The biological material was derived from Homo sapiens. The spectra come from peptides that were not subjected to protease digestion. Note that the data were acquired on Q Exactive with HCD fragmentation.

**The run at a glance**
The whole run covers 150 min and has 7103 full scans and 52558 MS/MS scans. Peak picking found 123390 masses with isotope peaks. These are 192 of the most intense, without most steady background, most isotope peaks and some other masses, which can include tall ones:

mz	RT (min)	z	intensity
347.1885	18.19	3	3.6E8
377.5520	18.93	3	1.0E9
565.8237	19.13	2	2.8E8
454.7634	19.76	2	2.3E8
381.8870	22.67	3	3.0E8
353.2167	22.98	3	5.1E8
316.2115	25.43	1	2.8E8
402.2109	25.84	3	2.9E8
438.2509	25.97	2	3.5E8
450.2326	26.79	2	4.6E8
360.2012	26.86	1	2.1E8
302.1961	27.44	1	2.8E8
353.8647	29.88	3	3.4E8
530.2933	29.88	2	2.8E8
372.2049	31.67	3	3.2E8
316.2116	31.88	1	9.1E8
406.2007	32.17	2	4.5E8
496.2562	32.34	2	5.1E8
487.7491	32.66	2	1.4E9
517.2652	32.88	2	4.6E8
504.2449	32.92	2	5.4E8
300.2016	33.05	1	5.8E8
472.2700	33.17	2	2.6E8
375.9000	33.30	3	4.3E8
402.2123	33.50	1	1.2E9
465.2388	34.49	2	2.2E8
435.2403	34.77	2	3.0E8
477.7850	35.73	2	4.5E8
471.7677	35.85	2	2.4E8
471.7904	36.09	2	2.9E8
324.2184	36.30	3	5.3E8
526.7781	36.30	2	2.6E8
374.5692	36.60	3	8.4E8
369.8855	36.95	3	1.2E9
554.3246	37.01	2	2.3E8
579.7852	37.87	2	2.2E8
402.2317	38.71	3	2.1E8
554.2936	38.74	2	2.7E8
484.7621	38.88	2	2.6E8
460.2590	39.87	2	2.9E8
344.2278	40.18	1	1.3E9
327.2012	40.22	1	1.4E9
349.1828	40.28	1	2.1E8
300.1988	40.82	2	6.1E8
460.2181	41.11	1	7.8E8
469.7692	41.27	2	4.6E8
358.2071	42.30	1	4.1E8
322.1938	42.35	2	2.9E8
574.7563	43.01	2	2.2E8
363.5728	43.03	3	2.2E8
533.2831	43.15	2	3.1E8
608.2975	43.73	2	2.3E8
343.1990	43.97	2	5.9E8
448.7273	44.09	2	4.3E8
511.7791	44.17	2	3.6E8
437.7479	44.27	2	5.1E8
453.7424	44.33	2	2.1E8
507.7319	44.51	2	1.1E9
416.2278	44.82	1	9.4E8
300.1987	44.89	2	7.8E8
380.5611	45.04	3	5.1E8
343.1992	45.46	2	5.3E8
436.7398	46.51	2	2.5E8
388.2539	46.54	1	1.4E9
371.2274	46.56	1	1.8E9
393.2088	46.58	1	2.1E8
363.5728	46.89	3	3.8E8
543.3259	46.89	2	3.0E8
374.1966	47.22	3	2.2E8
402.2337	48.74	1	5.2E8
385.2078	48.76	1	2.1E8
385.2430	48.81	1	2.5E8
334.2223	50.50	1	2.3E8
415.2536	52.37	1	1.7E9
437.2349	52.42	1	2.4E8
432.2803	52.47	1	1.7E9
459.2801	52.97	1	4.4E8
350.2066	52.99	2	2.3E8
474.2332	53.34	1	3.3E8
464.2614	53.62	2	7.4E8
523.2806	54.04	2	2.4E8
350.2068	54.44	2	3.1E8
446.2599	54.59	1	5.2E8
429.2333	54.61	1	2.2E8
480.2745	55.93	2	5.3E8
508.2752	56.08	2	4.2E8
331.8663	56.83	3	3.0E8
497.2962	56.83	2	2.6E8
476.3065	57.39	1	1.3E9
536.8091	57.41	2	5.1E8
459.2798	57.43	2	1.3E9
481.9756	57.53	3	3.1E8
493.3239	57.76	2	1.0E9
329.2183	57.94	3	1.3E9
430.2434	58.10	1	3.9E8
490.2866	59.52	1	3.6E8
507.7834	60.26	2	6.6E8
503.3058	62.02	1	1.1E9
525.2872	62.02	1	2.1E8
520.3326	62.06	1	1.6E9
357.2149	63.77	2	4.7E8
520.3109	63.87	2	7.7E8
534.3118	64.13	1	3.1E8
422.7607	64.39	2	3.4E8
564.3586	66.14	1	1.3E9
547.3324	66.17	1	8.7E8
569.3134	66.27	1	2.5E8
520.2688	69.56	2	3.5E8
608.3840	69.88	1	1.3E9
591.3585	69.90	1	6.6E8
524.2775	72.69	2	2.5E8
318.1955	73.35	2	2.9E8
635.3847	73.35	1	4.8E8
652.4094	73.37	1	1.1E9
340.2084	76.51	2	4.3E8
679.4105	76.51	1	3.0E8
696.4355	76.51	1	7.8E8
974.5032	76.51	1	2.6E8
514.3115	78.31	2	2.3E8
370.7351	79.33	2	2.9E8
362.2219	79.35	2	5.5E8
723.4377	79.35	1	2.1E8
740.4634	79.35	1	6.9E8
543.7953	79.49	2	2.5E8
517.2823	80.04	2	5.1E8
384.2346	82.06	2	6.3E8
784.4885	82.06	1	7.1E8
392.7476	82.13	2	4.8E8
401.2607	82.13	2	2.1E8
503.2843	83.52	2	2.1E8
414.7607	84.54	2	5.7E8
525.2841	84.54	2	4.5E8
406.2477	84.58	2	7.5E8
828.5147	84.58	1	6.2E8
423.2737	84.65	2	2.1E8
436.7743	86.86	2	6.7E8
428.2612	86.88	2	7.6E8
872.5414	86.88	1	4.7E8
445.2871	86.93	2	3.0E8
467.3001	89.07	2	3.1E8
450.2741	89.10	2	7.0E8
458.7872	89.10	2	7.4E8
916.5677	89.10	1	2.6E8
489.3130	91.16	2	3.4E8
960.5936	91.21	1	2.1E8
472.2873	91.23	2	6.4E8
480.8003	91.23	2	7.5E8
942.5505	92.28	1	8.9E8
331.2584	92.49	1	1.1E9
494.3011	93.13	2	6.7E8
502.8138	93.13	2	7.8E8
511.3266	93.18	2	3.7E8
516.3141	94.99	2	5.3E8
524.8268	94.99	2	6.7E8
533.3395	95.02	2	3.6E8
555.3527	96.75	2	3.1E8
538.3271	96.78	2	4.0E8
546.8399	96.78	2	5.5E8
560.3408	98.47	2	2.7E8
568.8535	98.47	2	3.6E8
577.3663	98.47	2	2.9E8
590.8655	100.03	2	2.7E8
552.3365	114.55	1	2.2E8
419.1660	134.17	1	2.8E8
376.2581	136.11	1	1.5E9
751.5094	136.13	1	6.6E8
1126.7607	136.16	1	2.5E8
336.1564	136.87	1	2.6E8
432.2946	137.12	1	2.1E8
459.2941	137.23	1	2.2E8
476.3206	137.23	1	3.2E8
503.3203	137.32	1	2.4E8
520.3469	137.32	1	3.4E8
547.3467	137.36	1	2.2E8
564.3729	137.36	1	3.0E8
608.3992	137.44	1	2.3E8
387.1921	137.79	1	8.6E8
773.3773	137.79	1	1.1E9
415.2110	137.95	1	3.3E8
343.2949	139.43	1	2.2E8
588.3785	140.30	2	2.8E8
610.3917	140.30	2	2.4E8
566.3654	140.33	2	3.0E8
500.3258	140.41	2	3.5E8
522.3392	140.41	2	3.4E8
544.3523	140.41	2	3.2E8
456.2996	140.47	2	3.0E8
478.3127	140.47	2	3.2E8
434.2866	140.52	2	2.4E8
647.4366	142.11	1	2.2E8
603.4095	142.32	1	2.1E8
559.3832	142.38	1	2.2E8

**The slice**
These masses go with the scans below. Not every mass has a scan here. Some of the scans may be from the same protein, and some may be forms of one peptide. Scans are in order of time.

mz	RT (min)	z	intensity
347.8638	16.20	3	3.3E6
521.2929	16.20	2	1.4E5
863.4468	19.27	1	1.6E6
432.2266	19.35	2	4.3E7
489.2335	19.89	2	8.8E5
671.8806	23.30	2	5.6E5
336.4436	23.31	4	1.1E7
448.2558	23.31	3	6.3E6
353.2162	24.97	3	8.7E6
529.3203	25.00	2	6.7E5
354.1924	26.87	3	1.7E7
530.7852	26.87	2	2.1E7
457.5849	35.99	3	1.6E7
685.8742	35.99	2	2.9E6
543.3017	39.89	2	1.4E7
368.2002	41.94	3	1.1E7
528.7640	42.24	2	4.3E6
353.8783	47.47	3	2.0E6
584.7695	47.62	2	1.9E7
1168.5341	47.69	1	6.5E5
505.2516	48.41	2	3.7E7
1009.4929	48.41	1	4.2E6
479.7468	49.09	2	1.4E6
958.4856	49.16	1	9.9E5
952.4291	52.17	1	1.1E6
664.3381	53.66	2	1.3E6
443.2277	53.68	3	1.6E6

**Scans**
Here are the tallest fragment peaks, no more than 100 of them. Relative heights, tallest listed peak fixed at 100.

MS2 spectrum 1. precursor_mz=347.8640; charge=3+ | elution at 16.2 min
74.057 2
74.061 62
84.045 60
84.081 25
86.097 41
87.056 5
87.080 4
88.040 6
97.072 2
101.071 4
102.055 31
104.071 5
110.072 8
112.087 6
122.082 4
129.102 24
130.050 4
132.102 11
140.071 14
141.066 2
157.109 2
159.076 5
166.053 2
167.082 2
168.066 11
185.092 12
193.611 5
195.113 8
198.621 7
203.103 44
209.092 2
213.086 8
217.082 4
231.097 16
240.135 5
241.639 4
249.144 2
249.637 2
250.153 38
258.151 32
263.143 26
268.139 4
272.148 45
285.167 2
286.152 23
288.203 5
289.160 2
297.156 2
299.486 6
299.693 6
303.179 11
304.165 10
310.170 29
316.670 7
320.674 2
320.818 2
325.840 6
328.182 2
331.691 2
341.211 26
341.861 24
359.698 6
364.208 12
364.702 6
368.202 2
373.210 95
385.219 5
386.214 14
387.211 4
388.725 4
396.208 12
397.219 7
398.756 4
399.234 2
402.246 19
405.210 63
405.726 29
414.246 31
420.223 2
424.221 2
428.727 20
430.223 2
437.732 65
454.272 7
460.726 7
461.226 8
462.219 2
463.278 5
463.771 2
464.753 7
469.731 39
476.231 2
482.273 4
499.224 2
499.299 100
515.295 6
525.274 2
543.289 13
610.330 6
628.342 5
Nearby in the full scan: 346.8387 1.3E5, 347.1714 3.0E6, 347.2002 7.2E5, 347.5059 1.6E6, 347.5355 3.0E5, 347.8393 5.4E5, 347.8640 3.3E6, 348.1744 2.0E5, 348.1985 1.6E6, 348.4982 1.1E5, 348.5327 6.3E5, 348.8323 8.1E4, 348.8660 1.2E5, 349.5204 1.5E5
Peptide: REKEPNRL
Confidence in the match: 99%
Source protein: Kinetochore protein NDC80 homolog (NDC80, O14777)
Assignments: y1 132.102, y2 288.203, y3 402.246, y4 499.299, y4 2+ 250.153, y5 628.342, b2 286.152, b3 414.246, b4 543.289, b4 2+ 272.148, b5 2+ 320.674, y3-NH3 385.219, y4-NH3 482.273, y4-NH3 2+ 241.639, y5-H2O 610.330, b2-H2O 268.139, b3-NH3 397.219, b3-H2O 2+ 198.621, b4-H2O 525.274, b4-H2O 2+ 263.143, a4 515.295, precursor-H2O 3+ 341.861, internal PNR 368.202, Imm-E-H2O 84.045, Imm-K-NH3 84.081, Imm-L/I 86.097, Imm-N 87.056, Imm-E 102.055, Imm-R-NH3 112.087

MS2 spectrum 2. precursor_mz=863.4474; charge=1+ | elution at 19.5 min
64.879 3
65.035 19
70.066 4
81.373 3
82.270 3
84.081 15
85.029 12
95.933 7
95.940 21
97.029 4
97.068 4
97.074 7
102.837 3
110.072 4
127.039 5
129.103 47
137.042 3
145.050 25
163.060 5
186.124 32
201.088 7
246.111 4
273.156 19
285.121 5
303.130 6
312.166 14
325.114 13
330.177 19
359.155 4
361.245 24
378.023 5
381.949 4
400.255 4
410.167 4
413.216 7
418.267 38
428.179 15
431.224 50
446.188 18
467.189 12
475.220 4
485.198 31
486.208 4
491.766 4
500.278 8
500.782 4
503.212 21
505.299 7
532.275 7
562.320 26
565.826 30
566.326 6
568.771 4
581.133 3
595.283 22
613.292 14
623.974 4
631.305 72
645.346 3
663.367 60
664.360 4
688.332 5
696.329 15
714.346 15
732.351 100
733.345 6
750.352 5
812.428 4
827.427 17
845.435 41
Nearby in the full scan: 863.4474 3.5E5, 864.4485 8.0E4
Peptide: AETGSGKTL
Confidence in the match: 99%
Source protein: ATP-dependent RNA helicase DDX24 (DDX24, Q9GZR7) (or a close relative)
Assignments: y3 361.245, y4 418.267, y5 505.299, y6 562.320, y7 663.367, b2 201.088, b4 359.155, b5 446.188, b6 503.212, b7 631.305, b8 732.351, y4-H2O 400.255, b5-H2O 428.179, b6-H2O 485.198, b7-H2O 613.292, b8-H2O 714.346, precursor-H2O 845.435, internal GK 186.124, internal SGK 273.156, internal TGSG 303.130, internal GSGK 330.177, Imm-K-NH3 84.081

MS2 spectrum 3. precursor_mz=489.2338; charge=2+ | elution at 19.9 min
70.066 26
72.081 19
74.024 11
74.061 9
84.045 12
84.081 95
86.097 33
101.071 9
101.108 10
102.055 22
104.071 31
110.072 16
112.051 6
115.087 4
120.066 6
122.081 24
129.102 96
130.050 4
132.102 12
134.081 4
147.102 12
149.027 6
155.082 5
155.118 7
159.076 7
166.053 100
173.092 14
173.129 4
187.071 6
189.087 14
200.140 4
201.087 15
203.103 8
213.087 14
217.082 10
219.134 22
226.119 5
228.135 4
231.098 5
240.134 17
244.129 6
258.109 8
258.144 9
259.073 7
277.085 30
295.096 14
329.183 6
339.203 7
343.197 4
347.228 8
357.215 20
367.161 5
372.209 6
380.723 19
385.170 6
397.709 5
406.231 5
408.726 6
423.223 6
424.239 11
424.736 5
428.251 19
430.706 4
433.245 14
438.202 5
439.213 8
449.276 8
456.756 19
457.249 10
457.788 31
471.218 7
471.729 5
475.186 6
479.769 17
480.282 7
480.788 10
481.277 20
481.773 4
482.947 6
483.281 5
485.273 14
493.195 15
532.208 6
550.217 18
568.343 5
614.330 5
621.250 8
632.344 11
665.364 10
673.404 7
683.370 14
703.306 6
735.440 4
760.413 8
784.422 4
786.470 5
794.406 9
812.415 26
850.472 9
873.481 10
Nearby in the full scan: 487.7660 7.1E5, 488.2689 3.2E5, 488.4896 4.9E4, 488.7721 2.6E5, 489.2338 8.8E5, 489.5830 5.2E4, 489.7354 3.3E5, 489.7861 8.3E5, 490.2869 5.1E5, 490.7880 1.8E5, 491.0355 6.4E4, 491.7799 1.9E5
Peptide: KEVAGPTEM[Oxidation]
Confidence in the match: 99%
Source protein: Utrophin (UTRN, P46939)
Assignments: y1 166.053, y2 295.096, y4 493.195, y5 550.217, y6 621.250, b2 258.144, b3 357.215, b4 428.251, b5 485.273, b7 683.370, b8 812.415, y2-CH4SO 231.098, y2-H2O 277.085, y4-H2O 475.186, y5-H2O 532.208, b2-H2O 240.134, b3-H2O 339.203, b7-H2O 665.364, b8-H2O 794.406, b8-H2O 2+ 397.709, a1 101.108, a8 784.422, internal AGP 226.119, internal VAG 228.135, internal GPTE 385.170, Imm-P 70.066, Imm-V 72.081, Imm-T 74.061, Imm-E-H2O 84.045, Imm-K-NH3 84.081, Imm-E 102.055
Likely also present: KDM[Oxidation]KIKSL, charge 2, m/z 489.79; its peaks: y1 132.102, y2 219.134, b2 244.129, y3 347.228, b5 632.344, y6 735.440, y7 850.472

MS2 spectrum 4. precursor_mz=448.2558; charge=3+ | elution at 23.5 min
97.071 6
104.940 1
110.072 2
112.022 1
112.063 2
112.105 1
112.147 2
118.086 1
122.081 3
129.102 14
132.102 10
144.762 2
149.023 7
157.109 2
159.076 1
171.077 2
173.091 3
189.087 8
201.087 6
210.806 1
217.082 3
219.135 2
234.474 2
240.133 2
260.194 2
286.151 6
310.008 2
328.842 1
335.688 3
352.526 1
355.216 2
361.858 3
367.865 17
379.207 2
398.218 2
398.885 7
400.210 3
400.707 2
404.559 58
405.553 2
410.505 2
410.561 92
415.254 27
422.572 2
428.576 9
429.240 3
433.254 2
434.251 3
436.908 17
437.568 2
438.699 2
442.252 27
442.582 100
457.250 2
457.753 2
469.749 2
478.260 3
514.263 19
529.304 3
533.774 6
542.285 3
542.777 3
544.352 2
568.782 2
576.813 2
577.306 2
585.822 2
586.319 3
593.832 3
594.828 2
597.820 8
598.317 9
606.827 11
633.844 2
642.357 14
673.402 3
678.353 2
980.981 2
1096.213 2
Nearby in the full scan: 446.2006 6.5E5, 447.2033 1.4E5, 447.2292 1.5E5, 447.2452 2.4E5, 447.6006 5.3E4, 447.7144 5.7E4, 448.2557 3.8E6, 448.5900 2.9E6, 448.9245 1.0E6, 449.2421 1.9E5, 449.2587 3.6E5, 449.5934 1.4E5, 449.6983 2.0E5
Peptide: RELDRERQKL
Confidence in the match: 99%
Source protein: Charged multivesicular body protein 2a (CHMP2A, O43633)
Assignments: y1 132.102, y2 260.194, y4 544.352, y5 673.402, y6 2+ 415.254, y8 2+ 529.304, y9 2+ 593.832, b2 286.151, b4 514.263, b5 2+ 335.688, b6 2+ 400.210, b7 2+ 478.260, b8 2+ 542.285, b7-NH3 2+ 469.749, b8-NH3 2+ 533.774, b9-NH3 2+ 597.820, precursor-H2O 3+ 442.252, precursor-NH3 3+ 442.582, b9-NH3 2+ isotope 598.317

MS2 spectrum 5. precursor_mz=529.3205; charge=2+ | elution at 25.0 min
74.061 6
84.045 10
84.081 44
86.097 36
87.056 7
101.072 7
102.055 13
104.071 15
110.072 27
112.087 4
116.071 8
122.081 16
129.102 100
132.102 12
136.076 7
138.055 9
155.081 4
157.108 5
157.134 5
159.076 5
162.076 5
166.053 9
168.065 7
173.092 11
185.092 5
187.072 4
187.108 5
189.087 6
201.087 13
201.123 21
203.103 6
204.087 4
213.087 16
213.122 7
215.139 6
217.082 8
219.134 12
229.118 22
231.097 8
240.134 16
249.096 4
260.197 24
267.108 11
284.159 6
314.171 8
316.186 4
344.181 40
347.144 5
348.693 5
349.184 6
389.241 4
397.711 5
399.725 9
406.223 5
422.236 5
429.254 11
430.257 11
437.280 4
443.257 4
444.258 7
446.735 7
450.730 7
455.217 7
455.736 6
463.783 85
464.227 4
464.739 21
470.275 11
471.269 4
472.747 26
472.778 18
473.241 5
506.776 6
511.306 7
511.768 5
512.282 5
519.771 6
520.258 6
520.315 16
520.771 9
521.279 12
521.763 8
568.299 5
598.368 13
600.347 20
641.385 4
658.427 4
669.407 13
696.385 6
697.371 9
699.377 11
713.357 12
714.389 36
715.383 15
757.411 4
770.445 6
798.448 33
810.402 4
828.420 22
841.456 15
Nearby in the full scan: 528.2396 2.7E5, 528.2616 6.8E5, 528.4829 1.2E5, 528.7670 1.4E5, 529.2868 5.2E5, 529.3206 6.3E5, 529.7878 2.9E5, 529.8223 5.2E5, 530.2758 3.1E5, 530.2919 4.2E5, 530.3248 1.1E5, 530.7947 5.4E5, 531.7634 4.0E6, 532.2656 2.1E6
Peptide: RELAKAEKL
Confidence in the match: 95%
Source protein: Protein Aster-A (GRAMD1A, Q96CP6)
Assignments: y1 132.102, y2 260.197, y3 389.241, b4 470.275, b5 598.368, b6 669.407, b7 798.448, b7 2+ 399.725, b8 2+ 463.783, y4-NH3 443.257, precursor-H2O 2+ 520.315, internal ELA 314.171, Imm-E-H2O 84.045, Imm-K-NH3 84.081, Imm-L/I 86.097, Imm-E 102.055, Imm-R-NH3 112.087

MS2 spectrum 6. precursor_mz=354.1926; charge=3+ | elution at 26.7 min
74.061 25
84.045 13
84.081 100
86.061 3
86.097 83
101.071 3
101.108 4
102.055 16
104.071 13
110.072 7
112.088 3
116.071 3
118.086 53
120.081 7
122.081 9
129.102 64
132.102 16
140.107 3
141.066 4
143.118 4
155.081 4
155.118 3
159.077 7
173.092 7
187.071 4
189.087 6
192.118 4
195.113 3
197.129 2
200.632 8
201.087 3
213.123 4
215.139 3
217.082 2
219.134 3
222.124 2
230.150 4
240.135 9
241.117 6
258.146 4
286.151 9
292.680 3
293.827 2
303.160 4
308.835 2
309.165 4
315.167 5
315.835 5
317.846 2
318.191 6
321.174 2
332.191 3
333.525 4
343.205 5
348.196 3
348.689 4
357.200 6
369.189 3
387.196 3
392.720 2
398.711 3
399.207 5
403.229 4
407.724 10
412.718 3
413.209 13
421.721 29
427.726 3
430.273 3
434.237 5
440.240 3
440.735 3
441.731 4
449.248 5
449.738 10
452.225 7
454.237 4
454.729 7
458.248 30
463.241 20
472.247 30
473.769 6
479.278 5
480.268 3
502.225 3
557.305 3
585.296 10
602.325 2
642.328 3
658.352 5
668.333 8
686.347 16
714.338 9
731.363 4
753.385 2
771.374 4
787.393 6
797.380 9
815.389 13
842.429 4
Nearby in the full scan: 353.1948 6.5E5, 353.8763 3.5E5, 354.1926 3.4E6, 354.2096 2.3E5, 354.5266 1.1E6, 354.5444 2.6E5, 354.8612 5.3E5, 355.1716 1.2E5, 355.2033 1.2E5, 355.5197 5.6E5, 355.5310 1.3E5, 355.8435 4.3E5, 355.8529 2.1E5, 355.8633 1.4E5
Peptide: KEGIREETV
Confidence in the match: 99%
Source protein: Proteasome subunit beta type-1 (PSMB1, P20618)
Assignments: y1 118.086, y2 219.134, b2 258.146, b3 315.167, b5 2+ 292.680, b6 2+ 357.200, b7 842.429, b7 2+ 421.721, b8 2+ 472.247, b2-H2O 240.135, b2-NH3 241.117, b6-NH3 2+ 348.689, b7-H2O 2+ 412.718, b7-NH3 2+ 413.209, b8-H2O 2+ 463.241, a1 101.108, a2 230.150, precursor-H2O 3+ 348.196, Imm-T 74.061, Imm-E-H2O 84.045, Imm-K-NH3 84.081, Imm-L/I 86.097, Imm-E 102.055, Imm-R-NH3 112.088

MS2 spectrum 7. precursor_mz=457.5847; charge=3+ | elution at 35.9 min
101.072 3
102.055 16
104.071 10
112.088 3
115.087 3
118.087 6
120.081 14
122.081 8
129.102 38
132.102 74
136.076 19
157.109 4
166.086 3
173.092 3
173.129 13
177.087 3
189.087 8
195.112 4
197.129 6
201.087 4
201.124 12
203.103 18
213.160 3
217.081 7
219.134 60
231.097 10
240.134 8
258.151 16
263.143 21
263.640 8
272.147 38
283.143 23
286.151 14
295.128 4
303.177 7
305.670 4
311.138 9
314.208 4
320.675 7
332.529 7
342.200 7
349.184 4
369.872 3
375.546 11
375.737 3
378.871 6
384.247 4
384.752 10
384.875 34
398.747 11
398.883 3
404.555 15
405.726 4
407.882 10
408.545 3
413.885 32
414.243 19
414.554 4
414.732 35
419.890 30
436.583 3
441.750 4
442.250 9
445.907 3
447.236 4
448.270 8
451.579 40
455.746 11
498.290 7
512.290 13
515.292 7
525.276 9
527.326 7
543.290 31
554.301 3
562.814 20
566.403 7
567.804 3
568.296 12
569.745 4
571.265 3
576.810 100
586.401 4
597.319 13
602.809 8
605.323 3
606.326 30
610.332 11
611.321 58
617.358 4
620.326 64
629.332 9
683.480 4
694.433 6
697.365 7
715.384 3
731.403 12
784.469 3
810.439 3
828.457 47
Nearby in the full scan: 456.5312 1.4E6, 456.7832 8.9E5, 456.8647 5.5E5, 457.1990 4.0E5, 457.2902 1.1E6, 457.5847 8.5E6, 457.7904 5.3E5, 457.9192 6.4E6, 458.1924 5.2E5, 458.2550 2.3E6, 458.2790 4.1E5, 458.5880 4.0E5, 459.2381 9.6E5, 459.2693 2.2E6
Against scan 1, this peptide measures about 329.16 Da heavier. Shared peaks include scan 1's b2, b3, b4, b4 2+, b5 2+ and y1. Shifted by that mass, divided by the ion's charge: scan 1's y2 to 617.358 (y5 here), y3 to 731.403 (y6 here), y4 to 828.457 (y7 here), y4 2+ to 414.732 (y7 2+ here).
Peptide: REKEPNRLESL
Confidence in the match: 99%
Source protein: Kinetochore protein NDC80 homolog (NDC80, O14777)
Assignments: y1 132.102, y2 219.134, y5 617.358, y6 731.403, y7 828.457, y7 2+ 414.732, b2 286.151, b3 414.243, b4 543.290, b4 2+ 272.147, b5 2+ 320.675, b7 2+ 455.746, b8 2+ 512.290, b9 2+ 576.810, b10 2+ 620.326, y2-H2O 201.124, y7-H2O 810.439, y7-H2O 2+ 405.726, b4-H2O 525.276, b4-H2O 2+ 263.143, b7-NH3 2+ 447.236, b9-H2O 2+ 567.804, b9-NH3 2+ 568.296, b10-H2O 2+ 611.321, a4 515.292, precursor-H2O 3+ 451.579, internal ES-CO 189.087, internal ES 217.081, internal PNRLE 610.332, internal PNRLES 697.365, Imm-E 102.055, Imm-R-NH3 112.088

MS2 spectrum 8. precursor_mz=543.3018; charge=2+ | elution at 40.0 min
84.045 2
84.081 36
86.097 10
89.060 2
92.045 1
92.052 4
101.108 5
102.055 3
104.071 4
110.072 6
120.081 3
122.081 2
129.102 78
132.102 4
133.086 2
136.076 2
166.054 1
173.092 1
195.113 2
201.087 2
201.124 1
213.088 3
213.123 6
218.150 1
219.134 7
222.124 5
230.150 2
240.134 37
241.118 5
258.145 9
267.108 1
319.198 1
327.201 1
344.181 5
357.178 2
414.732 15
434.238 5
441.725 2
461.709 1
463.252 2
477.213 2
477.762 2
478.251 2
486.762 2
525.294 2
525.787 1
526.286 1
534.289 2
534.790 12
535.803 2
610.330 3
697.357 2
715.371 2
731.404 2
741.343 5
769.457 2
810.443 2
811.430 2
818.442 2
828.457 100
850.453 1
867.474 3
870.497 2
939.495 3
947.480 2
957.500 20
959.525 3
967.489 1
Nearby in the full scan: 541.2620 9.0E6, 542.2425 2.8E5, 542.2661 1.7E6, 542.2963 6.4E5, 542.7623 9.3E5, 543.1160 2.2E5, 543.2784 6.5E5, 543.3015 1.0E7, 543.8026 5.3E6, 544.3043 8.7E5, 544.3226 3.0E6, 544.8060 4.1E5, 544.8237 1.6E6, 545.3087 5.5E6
Against scan 7, the neutral mass is about 285.14 Da lighter. The peaks in common include that scan's y1, y2, y6, y7 and y7 2+. Shifted by that mass, divided by the ion's charge: scan 7's b4 to 258.145 (b2 here), b9 2+ to 434.238 (b7 2+ here).
Peptide: KEPNRLESL
Confidence in the match: 99%
Source protein: Kinetochore protein NDC80 homolog (NDC80, O14777)
Assignments: y1 132.102, y2 219.134, y6 731.404, y7 828.457, y7 2+ 414.732, y8 957.500, b2 258.145, b7 867.474, b7 2+ 434.238, y2-H2O 201.124, y7-H2O 810.443, y7-NH3 811.430, y8-H2O 939.495, b2-H2O 240.134, b2-NH3 241.118, a1 101.108, a2 230.150, a3 327.201, precursor-NH3 2+ 534.790, internal PNRLE 610.330, Imm-E-H2O 84.045, Imm-K-NH3 84.081, Imm-L/I 86.097, Imm-E 102.055

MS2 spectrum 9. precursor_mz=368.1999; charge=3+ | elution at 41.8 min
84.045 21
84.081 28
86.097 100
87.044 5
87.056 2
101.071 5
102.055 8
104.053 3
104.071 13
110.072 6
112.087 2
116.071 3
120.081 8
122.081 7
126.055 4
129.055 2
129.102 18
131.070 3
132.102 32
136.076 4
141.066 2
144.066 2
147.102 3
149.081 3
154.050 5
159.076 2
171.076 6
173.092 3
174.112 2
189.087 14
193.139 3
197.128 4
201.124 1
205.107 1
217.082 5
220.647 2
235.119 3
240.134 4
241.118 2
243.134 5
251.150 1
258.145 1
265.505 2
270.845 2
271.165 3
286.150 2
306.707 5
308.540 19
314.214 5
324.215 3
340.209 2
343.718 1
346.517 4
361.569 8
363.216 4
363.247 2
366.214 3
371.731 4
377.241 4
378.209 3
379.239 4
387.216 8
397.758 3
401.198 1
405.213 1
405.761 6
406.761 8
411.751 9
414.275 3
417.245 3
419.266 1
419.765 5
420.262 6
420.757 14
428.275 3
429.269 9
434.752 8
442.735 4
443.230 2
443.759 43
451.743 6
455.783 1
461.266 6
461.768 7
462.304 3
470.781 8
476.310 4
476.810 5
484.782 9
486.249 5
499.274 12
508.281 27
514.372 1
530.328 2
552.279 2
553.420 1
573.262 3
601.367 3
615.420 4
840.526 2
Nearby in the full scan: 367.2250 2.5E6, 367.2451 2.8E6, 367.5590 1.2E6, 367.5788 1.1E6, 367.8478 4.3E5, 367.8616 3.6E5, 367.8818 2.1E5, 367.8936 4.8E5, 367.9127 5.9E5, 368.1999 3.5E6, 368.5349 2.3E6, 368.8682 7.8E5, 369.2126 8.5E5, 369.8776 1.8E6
Peptide: SEERALREL
Confidence in the match: 99%
Source protein: Uncharacterized protein C15orf39 (C15orf39, Q6ZRI6)
Assignments: y1 132.102, y3 417.245, y4 530.328, y5 601.367, y6 2+ 379.239, y7 2+ 443.759, y8 2+ 508.281, b2 217.082, b5 573.262, b8 2+ 486.249, y2-H2O 243.134, y7-H2O 2+ 434.752, y8-H2O 2+ 499.274, a2 189.087, Imm-E-H2O 84.045, Imm-L/I 86.097, Imm-E 102.055, Imm-R-NH3 112.087

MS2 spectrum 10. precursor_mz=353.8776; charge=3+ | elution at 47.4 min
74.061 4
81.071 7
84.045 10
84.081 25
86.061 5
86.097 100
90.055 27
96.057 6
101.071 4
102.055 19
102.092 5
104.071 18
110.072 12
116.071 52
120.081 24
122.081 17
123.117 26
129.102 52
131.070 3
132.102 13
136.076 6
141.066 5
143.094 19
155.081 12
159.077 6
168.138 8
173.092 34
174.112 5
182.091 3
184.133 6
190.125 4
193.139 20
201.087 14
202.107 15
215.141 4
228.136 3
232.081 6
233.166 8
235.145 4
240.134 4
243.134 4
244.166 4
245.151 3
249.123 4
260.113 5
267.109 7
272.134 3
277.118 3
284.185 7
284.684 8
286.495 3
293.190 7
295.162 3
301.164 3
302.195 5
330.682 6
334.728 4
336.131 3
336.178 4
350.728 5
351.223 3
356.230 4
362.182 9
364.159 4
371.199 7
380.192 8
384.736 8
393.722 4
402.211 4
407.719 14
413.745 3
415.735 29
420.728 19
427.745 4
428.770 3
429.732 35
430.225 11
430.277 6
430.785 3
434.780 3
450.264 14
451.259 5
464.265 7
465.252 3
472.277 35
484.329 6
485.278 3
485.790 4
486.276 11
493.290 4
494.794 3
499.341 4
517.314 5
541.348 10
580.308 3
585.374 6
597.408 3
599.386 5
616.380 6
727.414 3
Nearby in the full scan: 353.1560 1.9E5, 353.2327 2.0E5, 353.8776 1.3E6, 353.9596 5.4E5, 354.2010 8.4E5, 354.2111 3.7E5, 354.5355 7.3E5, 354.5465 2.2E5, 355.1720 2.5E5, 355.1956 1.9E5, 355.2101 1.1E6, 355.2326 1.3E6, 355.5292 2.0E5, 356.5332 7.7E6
Peptide: AEFLKQVKP
Confidence in the match: 85%
Other candidates: something unlisted - 15%
Source protein: T-complex protein 1 subunit eta (CCT7, Q99832)
Assignments: y1 116.071, y2 244.166, y5 599.386, y7 2+ 430.277, y8 2+ 494.794, b2 201.087, y8-H2O 2+ 485.790, y8-NH3 2+ 486.276, b8-NH3 2+ 464.265, a2 173.092, internal KQV 356.230, internal FLKQ 517.314, Imm-E-H2O 84.045, Imm-K-NH3 84.081, Imm-L/I 86.097, Imm-Q 101.071, Imm-E 102.055, Imm-F 120.081

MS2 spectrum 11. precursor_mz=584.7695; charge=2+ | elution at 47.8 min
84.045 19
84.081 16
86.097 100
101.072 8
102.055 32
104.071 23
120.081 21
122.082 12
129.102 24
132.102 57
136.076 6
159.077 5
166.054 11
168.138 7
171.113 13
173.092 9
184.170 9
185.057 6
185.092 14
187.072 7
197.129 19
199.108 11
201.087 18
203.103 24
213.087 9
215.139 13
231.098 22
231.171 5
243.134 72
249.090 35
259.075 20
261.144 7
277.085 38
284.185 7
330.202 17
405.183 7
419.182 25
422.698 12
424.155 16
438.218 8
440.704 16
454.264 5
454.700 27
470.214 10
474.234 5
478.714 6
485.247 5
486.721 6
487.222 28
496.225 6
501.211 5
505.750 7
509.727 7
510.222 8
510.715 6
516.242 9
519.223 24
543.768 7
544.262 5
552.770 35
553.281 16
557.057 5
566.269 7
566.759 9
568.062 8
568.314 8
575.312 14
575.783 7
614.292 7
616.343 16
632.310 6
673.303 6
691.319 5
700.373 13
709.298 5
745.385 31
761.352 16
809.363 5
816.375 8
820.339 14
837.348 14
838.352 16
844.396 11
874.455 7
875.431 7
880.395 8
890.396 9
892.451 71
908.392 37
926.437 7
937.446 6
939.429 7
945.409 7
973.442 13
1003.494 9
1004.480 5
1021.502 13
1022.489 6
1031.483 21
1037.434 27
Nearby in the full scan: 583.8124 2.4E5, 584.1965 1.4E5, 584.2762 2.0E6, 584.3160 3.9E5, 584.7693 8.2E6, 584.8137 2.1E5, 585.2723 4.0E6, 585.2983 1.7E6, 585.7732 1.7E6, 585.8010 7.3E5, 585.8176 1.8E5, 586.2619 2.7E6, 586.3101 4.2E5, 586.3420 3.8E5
Peptide: M[Oxidation]EFERQAEI
Confidence in the match: 99%
Source protein: Charged multivesicular body protein 2a (CHMP2A, O43633)
Assignments: y1 132.102, y2 261.144, y5 616.343, y6 745.385, y7 892.451, y8 1021.502, b2 277.085, b3 424.155, b5 709.298, b6 837.348, b6 2+ 419.182, b7 908.392, b7 2+ 454.700, b8 1037.434, b8 2+ 519.223, y2-H2O 243.134, y7-NH3 875.431, y7-NH3 2+ 438.218, y8-H2O 1003.494, b2-CH4SO 213.087, b2-H2O 259.075, b6-NH3 820.339, b7-CH4SO 844.396, b8-CH4SO 973.442, b8-H2O 2+ 510.222, a2 249.090, a6 809.363, a7 880.395, precursor-CH4SO 2+ 552.770, internal AE-CO 173.092, internal AE 201.087, internal ERQA 485.247, Imm-E-H2O 84.045, Imm-L/I 86.097, Imm-Q 101.072, Imm-E 102.055, Imm-F 120.081

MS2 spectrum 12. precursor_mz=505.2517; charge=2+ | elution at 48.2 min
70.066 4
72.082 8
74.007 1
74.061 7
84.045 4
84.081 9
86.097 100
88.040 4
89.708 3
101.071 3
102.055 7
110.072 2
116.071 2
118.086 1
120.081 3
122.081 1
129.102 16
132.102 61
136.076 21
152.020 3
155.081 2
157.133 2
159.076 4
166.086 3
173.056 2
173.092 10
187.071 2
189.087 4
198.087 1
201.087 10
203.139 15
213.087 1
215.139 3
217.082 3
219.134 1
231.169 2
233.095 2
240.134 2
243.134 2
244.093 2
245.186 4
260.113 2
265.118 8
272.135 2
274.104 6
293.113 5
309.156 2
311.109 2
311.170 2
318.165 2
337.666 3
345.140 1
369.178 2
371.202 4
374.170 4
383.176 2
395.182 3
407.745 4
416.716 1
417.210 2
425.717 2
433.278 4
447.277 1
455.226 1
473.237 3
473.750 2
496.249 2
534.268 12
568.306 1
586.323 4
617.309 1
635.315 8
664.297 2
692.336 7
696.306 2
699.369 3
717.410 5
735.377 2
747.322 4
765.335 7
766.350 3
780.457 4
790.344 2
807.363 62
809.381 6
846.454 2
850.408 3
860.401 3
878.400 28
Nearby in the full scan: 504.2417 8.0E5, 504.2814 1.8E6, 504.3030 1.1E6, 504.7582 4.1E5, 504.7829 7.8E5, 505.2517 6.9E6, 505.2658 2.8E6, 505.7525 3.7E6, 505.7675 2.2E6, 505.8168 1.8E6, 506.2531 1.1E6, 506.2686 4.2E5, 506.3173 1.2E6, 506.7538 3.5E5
Peptide: RDVYTGDAL
Confidence in the match: 99%
Source protein: Proteasome subunit beta type-1 (PSMB1, P20618)
Assignments: y1 132.102, y2 203.139, y3 318.165, b2 272.135, b3 371.202, b4 534.268, b5 635.315, b6 692.336, b7 807.363, b8 878.400, b5-H2O 617.309, b5-H2O 2+ 309.156, b6-H2O 2+ 337.666, b7-NH3 790.344, b7-H2O 2+ 395.182, a8 850.408, precursor-H2O 2+ 496.249, internal TG 159.076, internal GD 173.056, internal DA 187.071, internal GDA 244.093, internal YT 265.118, internal TGD 274.104, internal TGDA 345.140, Imm-V 72.082, Imm-T 74.061, Imm-L/I 86.097, Imm-D 88.040, Imm-Y 136.076

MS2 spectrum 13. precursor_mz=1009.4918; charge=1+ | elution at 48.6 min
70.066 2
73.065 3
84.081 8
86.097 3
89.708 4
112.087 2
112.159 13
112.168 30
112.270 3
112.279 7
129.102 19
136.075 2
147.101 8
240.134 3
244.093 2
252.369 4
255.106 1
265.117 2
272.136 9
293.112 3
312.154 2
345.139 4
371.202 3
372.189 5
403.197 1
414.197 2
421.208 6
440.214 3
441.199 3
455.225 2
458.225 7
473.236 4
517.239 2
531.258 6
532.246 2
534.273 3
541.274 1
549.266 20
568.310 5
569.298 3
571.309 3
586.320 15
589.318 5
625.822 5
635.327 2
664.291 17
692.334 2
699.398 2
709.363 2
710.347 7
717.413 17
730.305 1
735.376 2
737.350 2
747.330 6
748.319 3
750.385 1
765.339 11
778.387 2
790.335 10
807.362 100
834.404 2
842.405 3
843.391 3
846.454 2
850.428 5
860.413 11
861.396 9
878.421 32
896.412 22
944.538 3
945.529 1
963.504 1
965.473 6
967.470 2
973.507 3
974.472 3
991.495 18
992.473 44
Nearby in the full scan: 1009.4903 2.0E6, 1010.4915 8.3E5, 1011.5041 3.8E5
The same neutral mass as scan 12, at another charge and at about the same time. Shared peaks include that scan's b2, b3, b4, b5, b6 and b7.
Peptide: RDVYTGDAL
Confidence in the match: 98%
Source protein: Proteasome subunit beta type-1 (PSMB1, P20618)
Assignments: b2 272.136, b3 371.202, b4 534.273, b5 635.327, b6 692.334, b7 807.362, y5-H2O 458.225, b4-NH3 517.239, b7-NH3 790.335, precursor-H2O 991.495, precursor-NH3 992.473, internal GDA 244.093, internal TGDA 345.139, internal VYTG 421.208, Imm-L/I 86.097, Imm-R-NH3 112.087, Imm-Y 136.075

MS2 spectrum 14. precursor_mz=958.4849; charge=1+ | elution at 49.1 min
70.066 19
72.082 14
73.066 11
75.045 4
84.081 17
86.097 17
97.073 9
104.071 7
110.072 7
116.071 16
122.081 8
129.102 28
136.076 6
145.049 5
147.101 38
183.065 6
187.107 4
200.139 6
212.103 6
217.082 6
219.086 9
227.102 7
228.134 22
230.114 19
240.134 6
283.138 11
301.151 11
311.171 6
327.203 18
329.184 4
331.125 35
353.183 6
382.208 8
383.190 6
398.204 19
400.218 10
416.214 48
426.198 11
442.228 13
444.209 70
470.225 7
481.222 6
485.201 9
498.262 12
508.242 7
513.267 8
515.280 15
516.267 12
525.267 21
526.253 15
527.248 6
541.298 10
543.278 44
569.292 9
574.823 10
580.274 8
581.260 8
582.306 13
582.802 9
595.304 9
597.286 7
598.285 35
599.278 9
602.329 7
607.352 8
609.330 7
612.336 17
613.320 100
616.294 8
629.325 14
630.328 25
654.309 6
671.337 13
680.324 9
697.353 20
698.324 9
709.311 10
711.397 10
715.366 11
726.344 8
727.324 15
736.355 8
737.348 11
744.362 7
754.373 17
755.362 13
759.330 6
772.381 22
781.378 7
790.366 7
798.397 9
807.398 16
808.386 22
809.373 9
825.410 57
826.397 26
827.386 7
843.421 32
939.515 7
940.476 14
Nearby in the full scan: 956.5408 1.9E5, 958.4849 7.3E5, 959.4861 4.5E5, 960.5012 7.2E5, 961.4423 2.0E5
Peptide: SENLVQTAP
Confidence in the match: 95%
Source protein: ATP-dependent RNA helicase DDX24 (DDX24, Q9GZR7)
Assignments: y1 116.071, y2 187.107, y4 416.214, y5 515.280, b2 217.082, b3 331.125, b4 444.209, b5 543.278, b6 671.337, b7 772.381, b8 843.421, y4-H2O 398.204, b4-H2O 426.198, b5-H2O 525.267, b5-NH3 526.253, b6-NH3 654.309, b7-H2O 754.373, b7-NH3 755.362, b8-H2O 825.410, b8-NH3 826.397, precursor-H2O 940.476, internal QTA-H2O 283.138, internal QTA 301.151, internal VQT-H2O 311.171, internal NLV 327.203, internal VQT 329.184, internal VQTA 400.218, Imm-P 70.066, Imm-V 72.082, Imm-L/I 86.097

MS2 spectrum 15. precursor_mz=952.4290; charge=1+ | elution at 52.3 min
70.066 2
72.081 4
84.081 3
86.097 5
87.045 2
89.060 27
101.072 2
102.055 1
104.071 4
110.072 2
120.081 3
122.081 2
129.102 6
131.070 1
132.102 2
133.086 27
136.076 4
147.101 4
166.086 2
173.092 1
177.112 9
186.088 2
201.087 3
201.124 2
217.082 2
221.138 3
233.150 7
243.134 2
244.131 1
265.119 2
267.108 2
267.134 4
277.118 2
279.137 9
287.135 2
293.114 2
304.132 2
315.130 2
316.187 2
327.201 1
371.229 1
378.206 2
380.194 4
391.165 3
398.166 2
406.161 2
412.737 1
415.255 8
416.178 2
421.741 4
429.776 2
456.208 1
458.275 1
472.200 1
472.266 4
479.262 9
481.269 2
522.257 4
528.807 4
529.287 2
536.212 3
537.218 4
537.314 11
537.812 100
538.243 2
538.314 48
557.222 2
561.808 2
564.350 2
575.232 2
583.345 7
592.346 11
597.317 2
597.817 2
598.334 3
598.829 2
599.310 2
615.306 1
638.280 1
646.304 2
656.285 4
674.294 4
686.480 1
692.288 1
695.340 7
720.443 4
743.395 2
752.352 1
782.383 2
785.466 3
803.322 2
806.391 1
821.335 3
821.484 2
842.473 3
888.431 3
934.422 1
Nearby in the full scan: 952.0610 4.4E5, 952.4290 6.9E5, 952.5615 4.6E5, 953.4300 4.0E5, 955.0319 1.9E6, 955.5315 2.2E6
Peptide: AETESGVM[Oxidation]L
Confidence in the match: 90%
Source protein: Adenylate kinase 9 (AK9, Q5TCS8)
Assignments: y1 132.102, y2 279.137, y3 378.206, y5 522.257, y7 752.352, b2 201.087, b6 575.232, b7 674.294, b8 821.335, y4-CH4SO 371.229, b6-H2O 557.222, b7-H2O 656.285, b8-H2O 803.322, a2 173.092, a7 646.304, precursor-CH4SO 888.431, precursor-H2O 934.422, Imm-V 72.081, Imm-L/I 86.097, Imm-E 102.055

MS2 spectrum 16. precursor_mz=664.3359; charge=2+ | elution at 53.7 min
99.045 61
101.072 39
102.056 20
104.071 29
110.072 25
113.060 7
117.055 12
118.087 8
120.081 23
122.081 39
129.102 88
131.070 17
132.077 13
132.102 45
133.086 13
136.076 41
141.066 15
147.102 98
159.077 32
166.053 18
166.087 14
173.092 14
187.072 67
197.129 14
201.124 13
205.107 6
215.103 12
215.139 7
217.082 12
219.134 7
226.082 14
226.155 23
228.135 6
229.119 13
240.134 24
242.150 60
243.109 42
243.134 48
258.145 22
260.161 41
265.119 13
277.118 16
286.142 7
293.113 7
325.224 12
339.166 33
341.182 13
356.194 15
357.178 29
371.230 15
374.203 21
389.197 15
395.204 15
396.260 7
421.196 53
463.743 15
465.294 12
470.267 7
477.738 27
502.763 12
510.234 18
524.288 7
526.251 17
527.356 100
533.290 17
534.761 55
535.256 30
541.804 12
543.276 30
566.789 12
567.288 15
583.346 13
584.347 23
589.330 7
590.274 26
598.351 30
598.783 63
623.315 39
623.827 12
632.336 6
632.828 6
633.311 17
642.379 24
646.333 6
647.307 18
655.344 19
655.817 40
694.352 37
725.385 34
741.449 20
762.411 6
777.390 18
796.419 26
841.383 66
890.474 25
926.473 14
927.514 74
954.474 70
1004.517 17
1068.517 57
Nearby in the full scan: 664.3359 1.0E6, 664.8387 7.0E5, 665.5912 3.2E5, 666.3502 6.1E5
Peptide: KEHDLAM[Oxidation]INQL
Confidence in the match: 99%
Source protein: CNK3/IPCEF1 fusion protein (CNK3/IPCEF1, G9CGD6) (or a close relative)
Assignments: y1 132.102, y2 260.161, y3 374.203, b2 258.145, b3 395.204, b4 510.234, b5 623.315, b6 694.352, b7 841.383, b7 2+ 421.196, b8 954.474, b8 2+ 477.738, b9 1068.517, b9 2+ 534.761, b10 2+ 598.783, y2-H2O 242.150, y2-NH3 243.134, y3-H2O 356.194, y3-NH3 357.178, y4-NH3 470.267, b2-H2O 240.134, b6-NH3 2+ 339.166, b7-CH4SO 777.390, b8-CH4SO 890.474, b9-CH4SO 1004.517, b9-NH3 2+ 526.251, b10-NH3 2+ 590.274, a8 926.473, precursor-CH4SO 2+ 632.336, precursor-NH3 2+ 655.817, Imm-Q 101.072, Imm-E 102.056, Imm-H 110.072

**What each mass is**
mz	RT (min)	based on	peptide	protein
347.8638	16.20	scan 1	REKEPNRL	NDC80
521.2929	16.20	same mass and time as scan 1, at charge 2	REKEPNRL	NDC80
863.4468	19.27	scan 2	AETGSGKTL	DDX24 (or a close relative)
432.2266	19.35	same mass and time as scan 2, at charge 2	AETGSGKTL	DDX24 (or a close relative)
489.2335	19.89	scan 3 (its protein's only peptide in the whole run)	KEVAGPTEM[Oxidation]	UTRN (rests on one peptide)
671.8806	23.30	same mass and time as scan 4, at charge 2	RELDRERQKL	CHMP2A
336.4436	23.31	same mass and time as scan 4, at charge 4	RELDRERQKL	CHMP2A
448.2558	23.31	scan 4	RELDRERQKL	CHMP2A
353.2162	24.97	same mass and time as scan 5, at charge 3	RELAKAEKL	GRAMD1A
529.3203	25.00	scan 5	RELAKAEKL	GRAMD1A
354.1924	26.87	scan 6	KEGIREETV	PSMB1
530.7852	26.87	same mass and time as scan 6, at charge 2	KEGIREETV	PSMB1
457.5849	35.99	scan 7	REKEPNRLESL	NDC80
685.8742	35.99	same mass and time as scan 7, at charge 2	REKEPNRLESL	NDC80
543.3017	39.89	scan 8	KEPNRLESL	NDC80
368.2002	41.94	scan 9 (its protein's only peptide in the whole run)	SEERALREL	C15orf39 (rests on one peptide)
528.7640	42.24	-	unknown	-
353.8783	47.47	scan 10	AEFLKQVKP	CCT7
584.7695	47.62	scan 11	M[Oxidation]EFERQAEI	CHMP2A
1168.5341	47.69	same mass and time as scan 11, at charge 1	M[Oxidation]EFERQAEI	CHMP2A
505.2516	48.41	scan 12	RDVYTGDAL	PSMB1
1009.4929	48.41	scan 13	RDVYTGDAL	PSMB1
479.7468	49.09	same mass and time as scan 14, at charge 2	SENLVQTAP	DDX24
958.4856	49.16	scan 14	SENLVQTAP	DDX24
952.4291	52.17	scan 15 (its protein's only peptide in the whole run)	AETESGVM[Oxidation]L	AK9 (rests on one peptide)
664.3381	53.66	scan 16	KEHDLAM[Oxidation]INQL	CNK3/IPCEF1 (or a close relative)
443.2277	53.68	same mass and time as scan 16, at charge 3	KEHDLAM[Oxidation]INQL	CNK3/IPCEF1 (or a close relative)

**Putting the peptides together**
- Scans 1, 7 and 8: 3 peptides of Kinetochore protein NDC80 homolog (NDC80, O14777). These scans cover residues 286-296 of its 642 residues.
- Scans 2 and 14: 2 peptides of ATP-dependent RNA helicase DDX24 (DDX24, Q9GZR7). These scans cover residues 144-152 and 237-245 of its 859 residues. 1 of the peptides could also come from a close relative.
- Scans 4 and 11: 2 peptides of Charged multivesicular body protein 2a (CHMP2A, O43633). These scans cover residues 27-36 and 127-135 of its 222 residues.
- Scans 6, 12 and 13: 2 peptides of Proteasome subunit beta type-1 (PSMB1, P20618). These scans cover residues 213-221 and 228-236 of its 241 residues.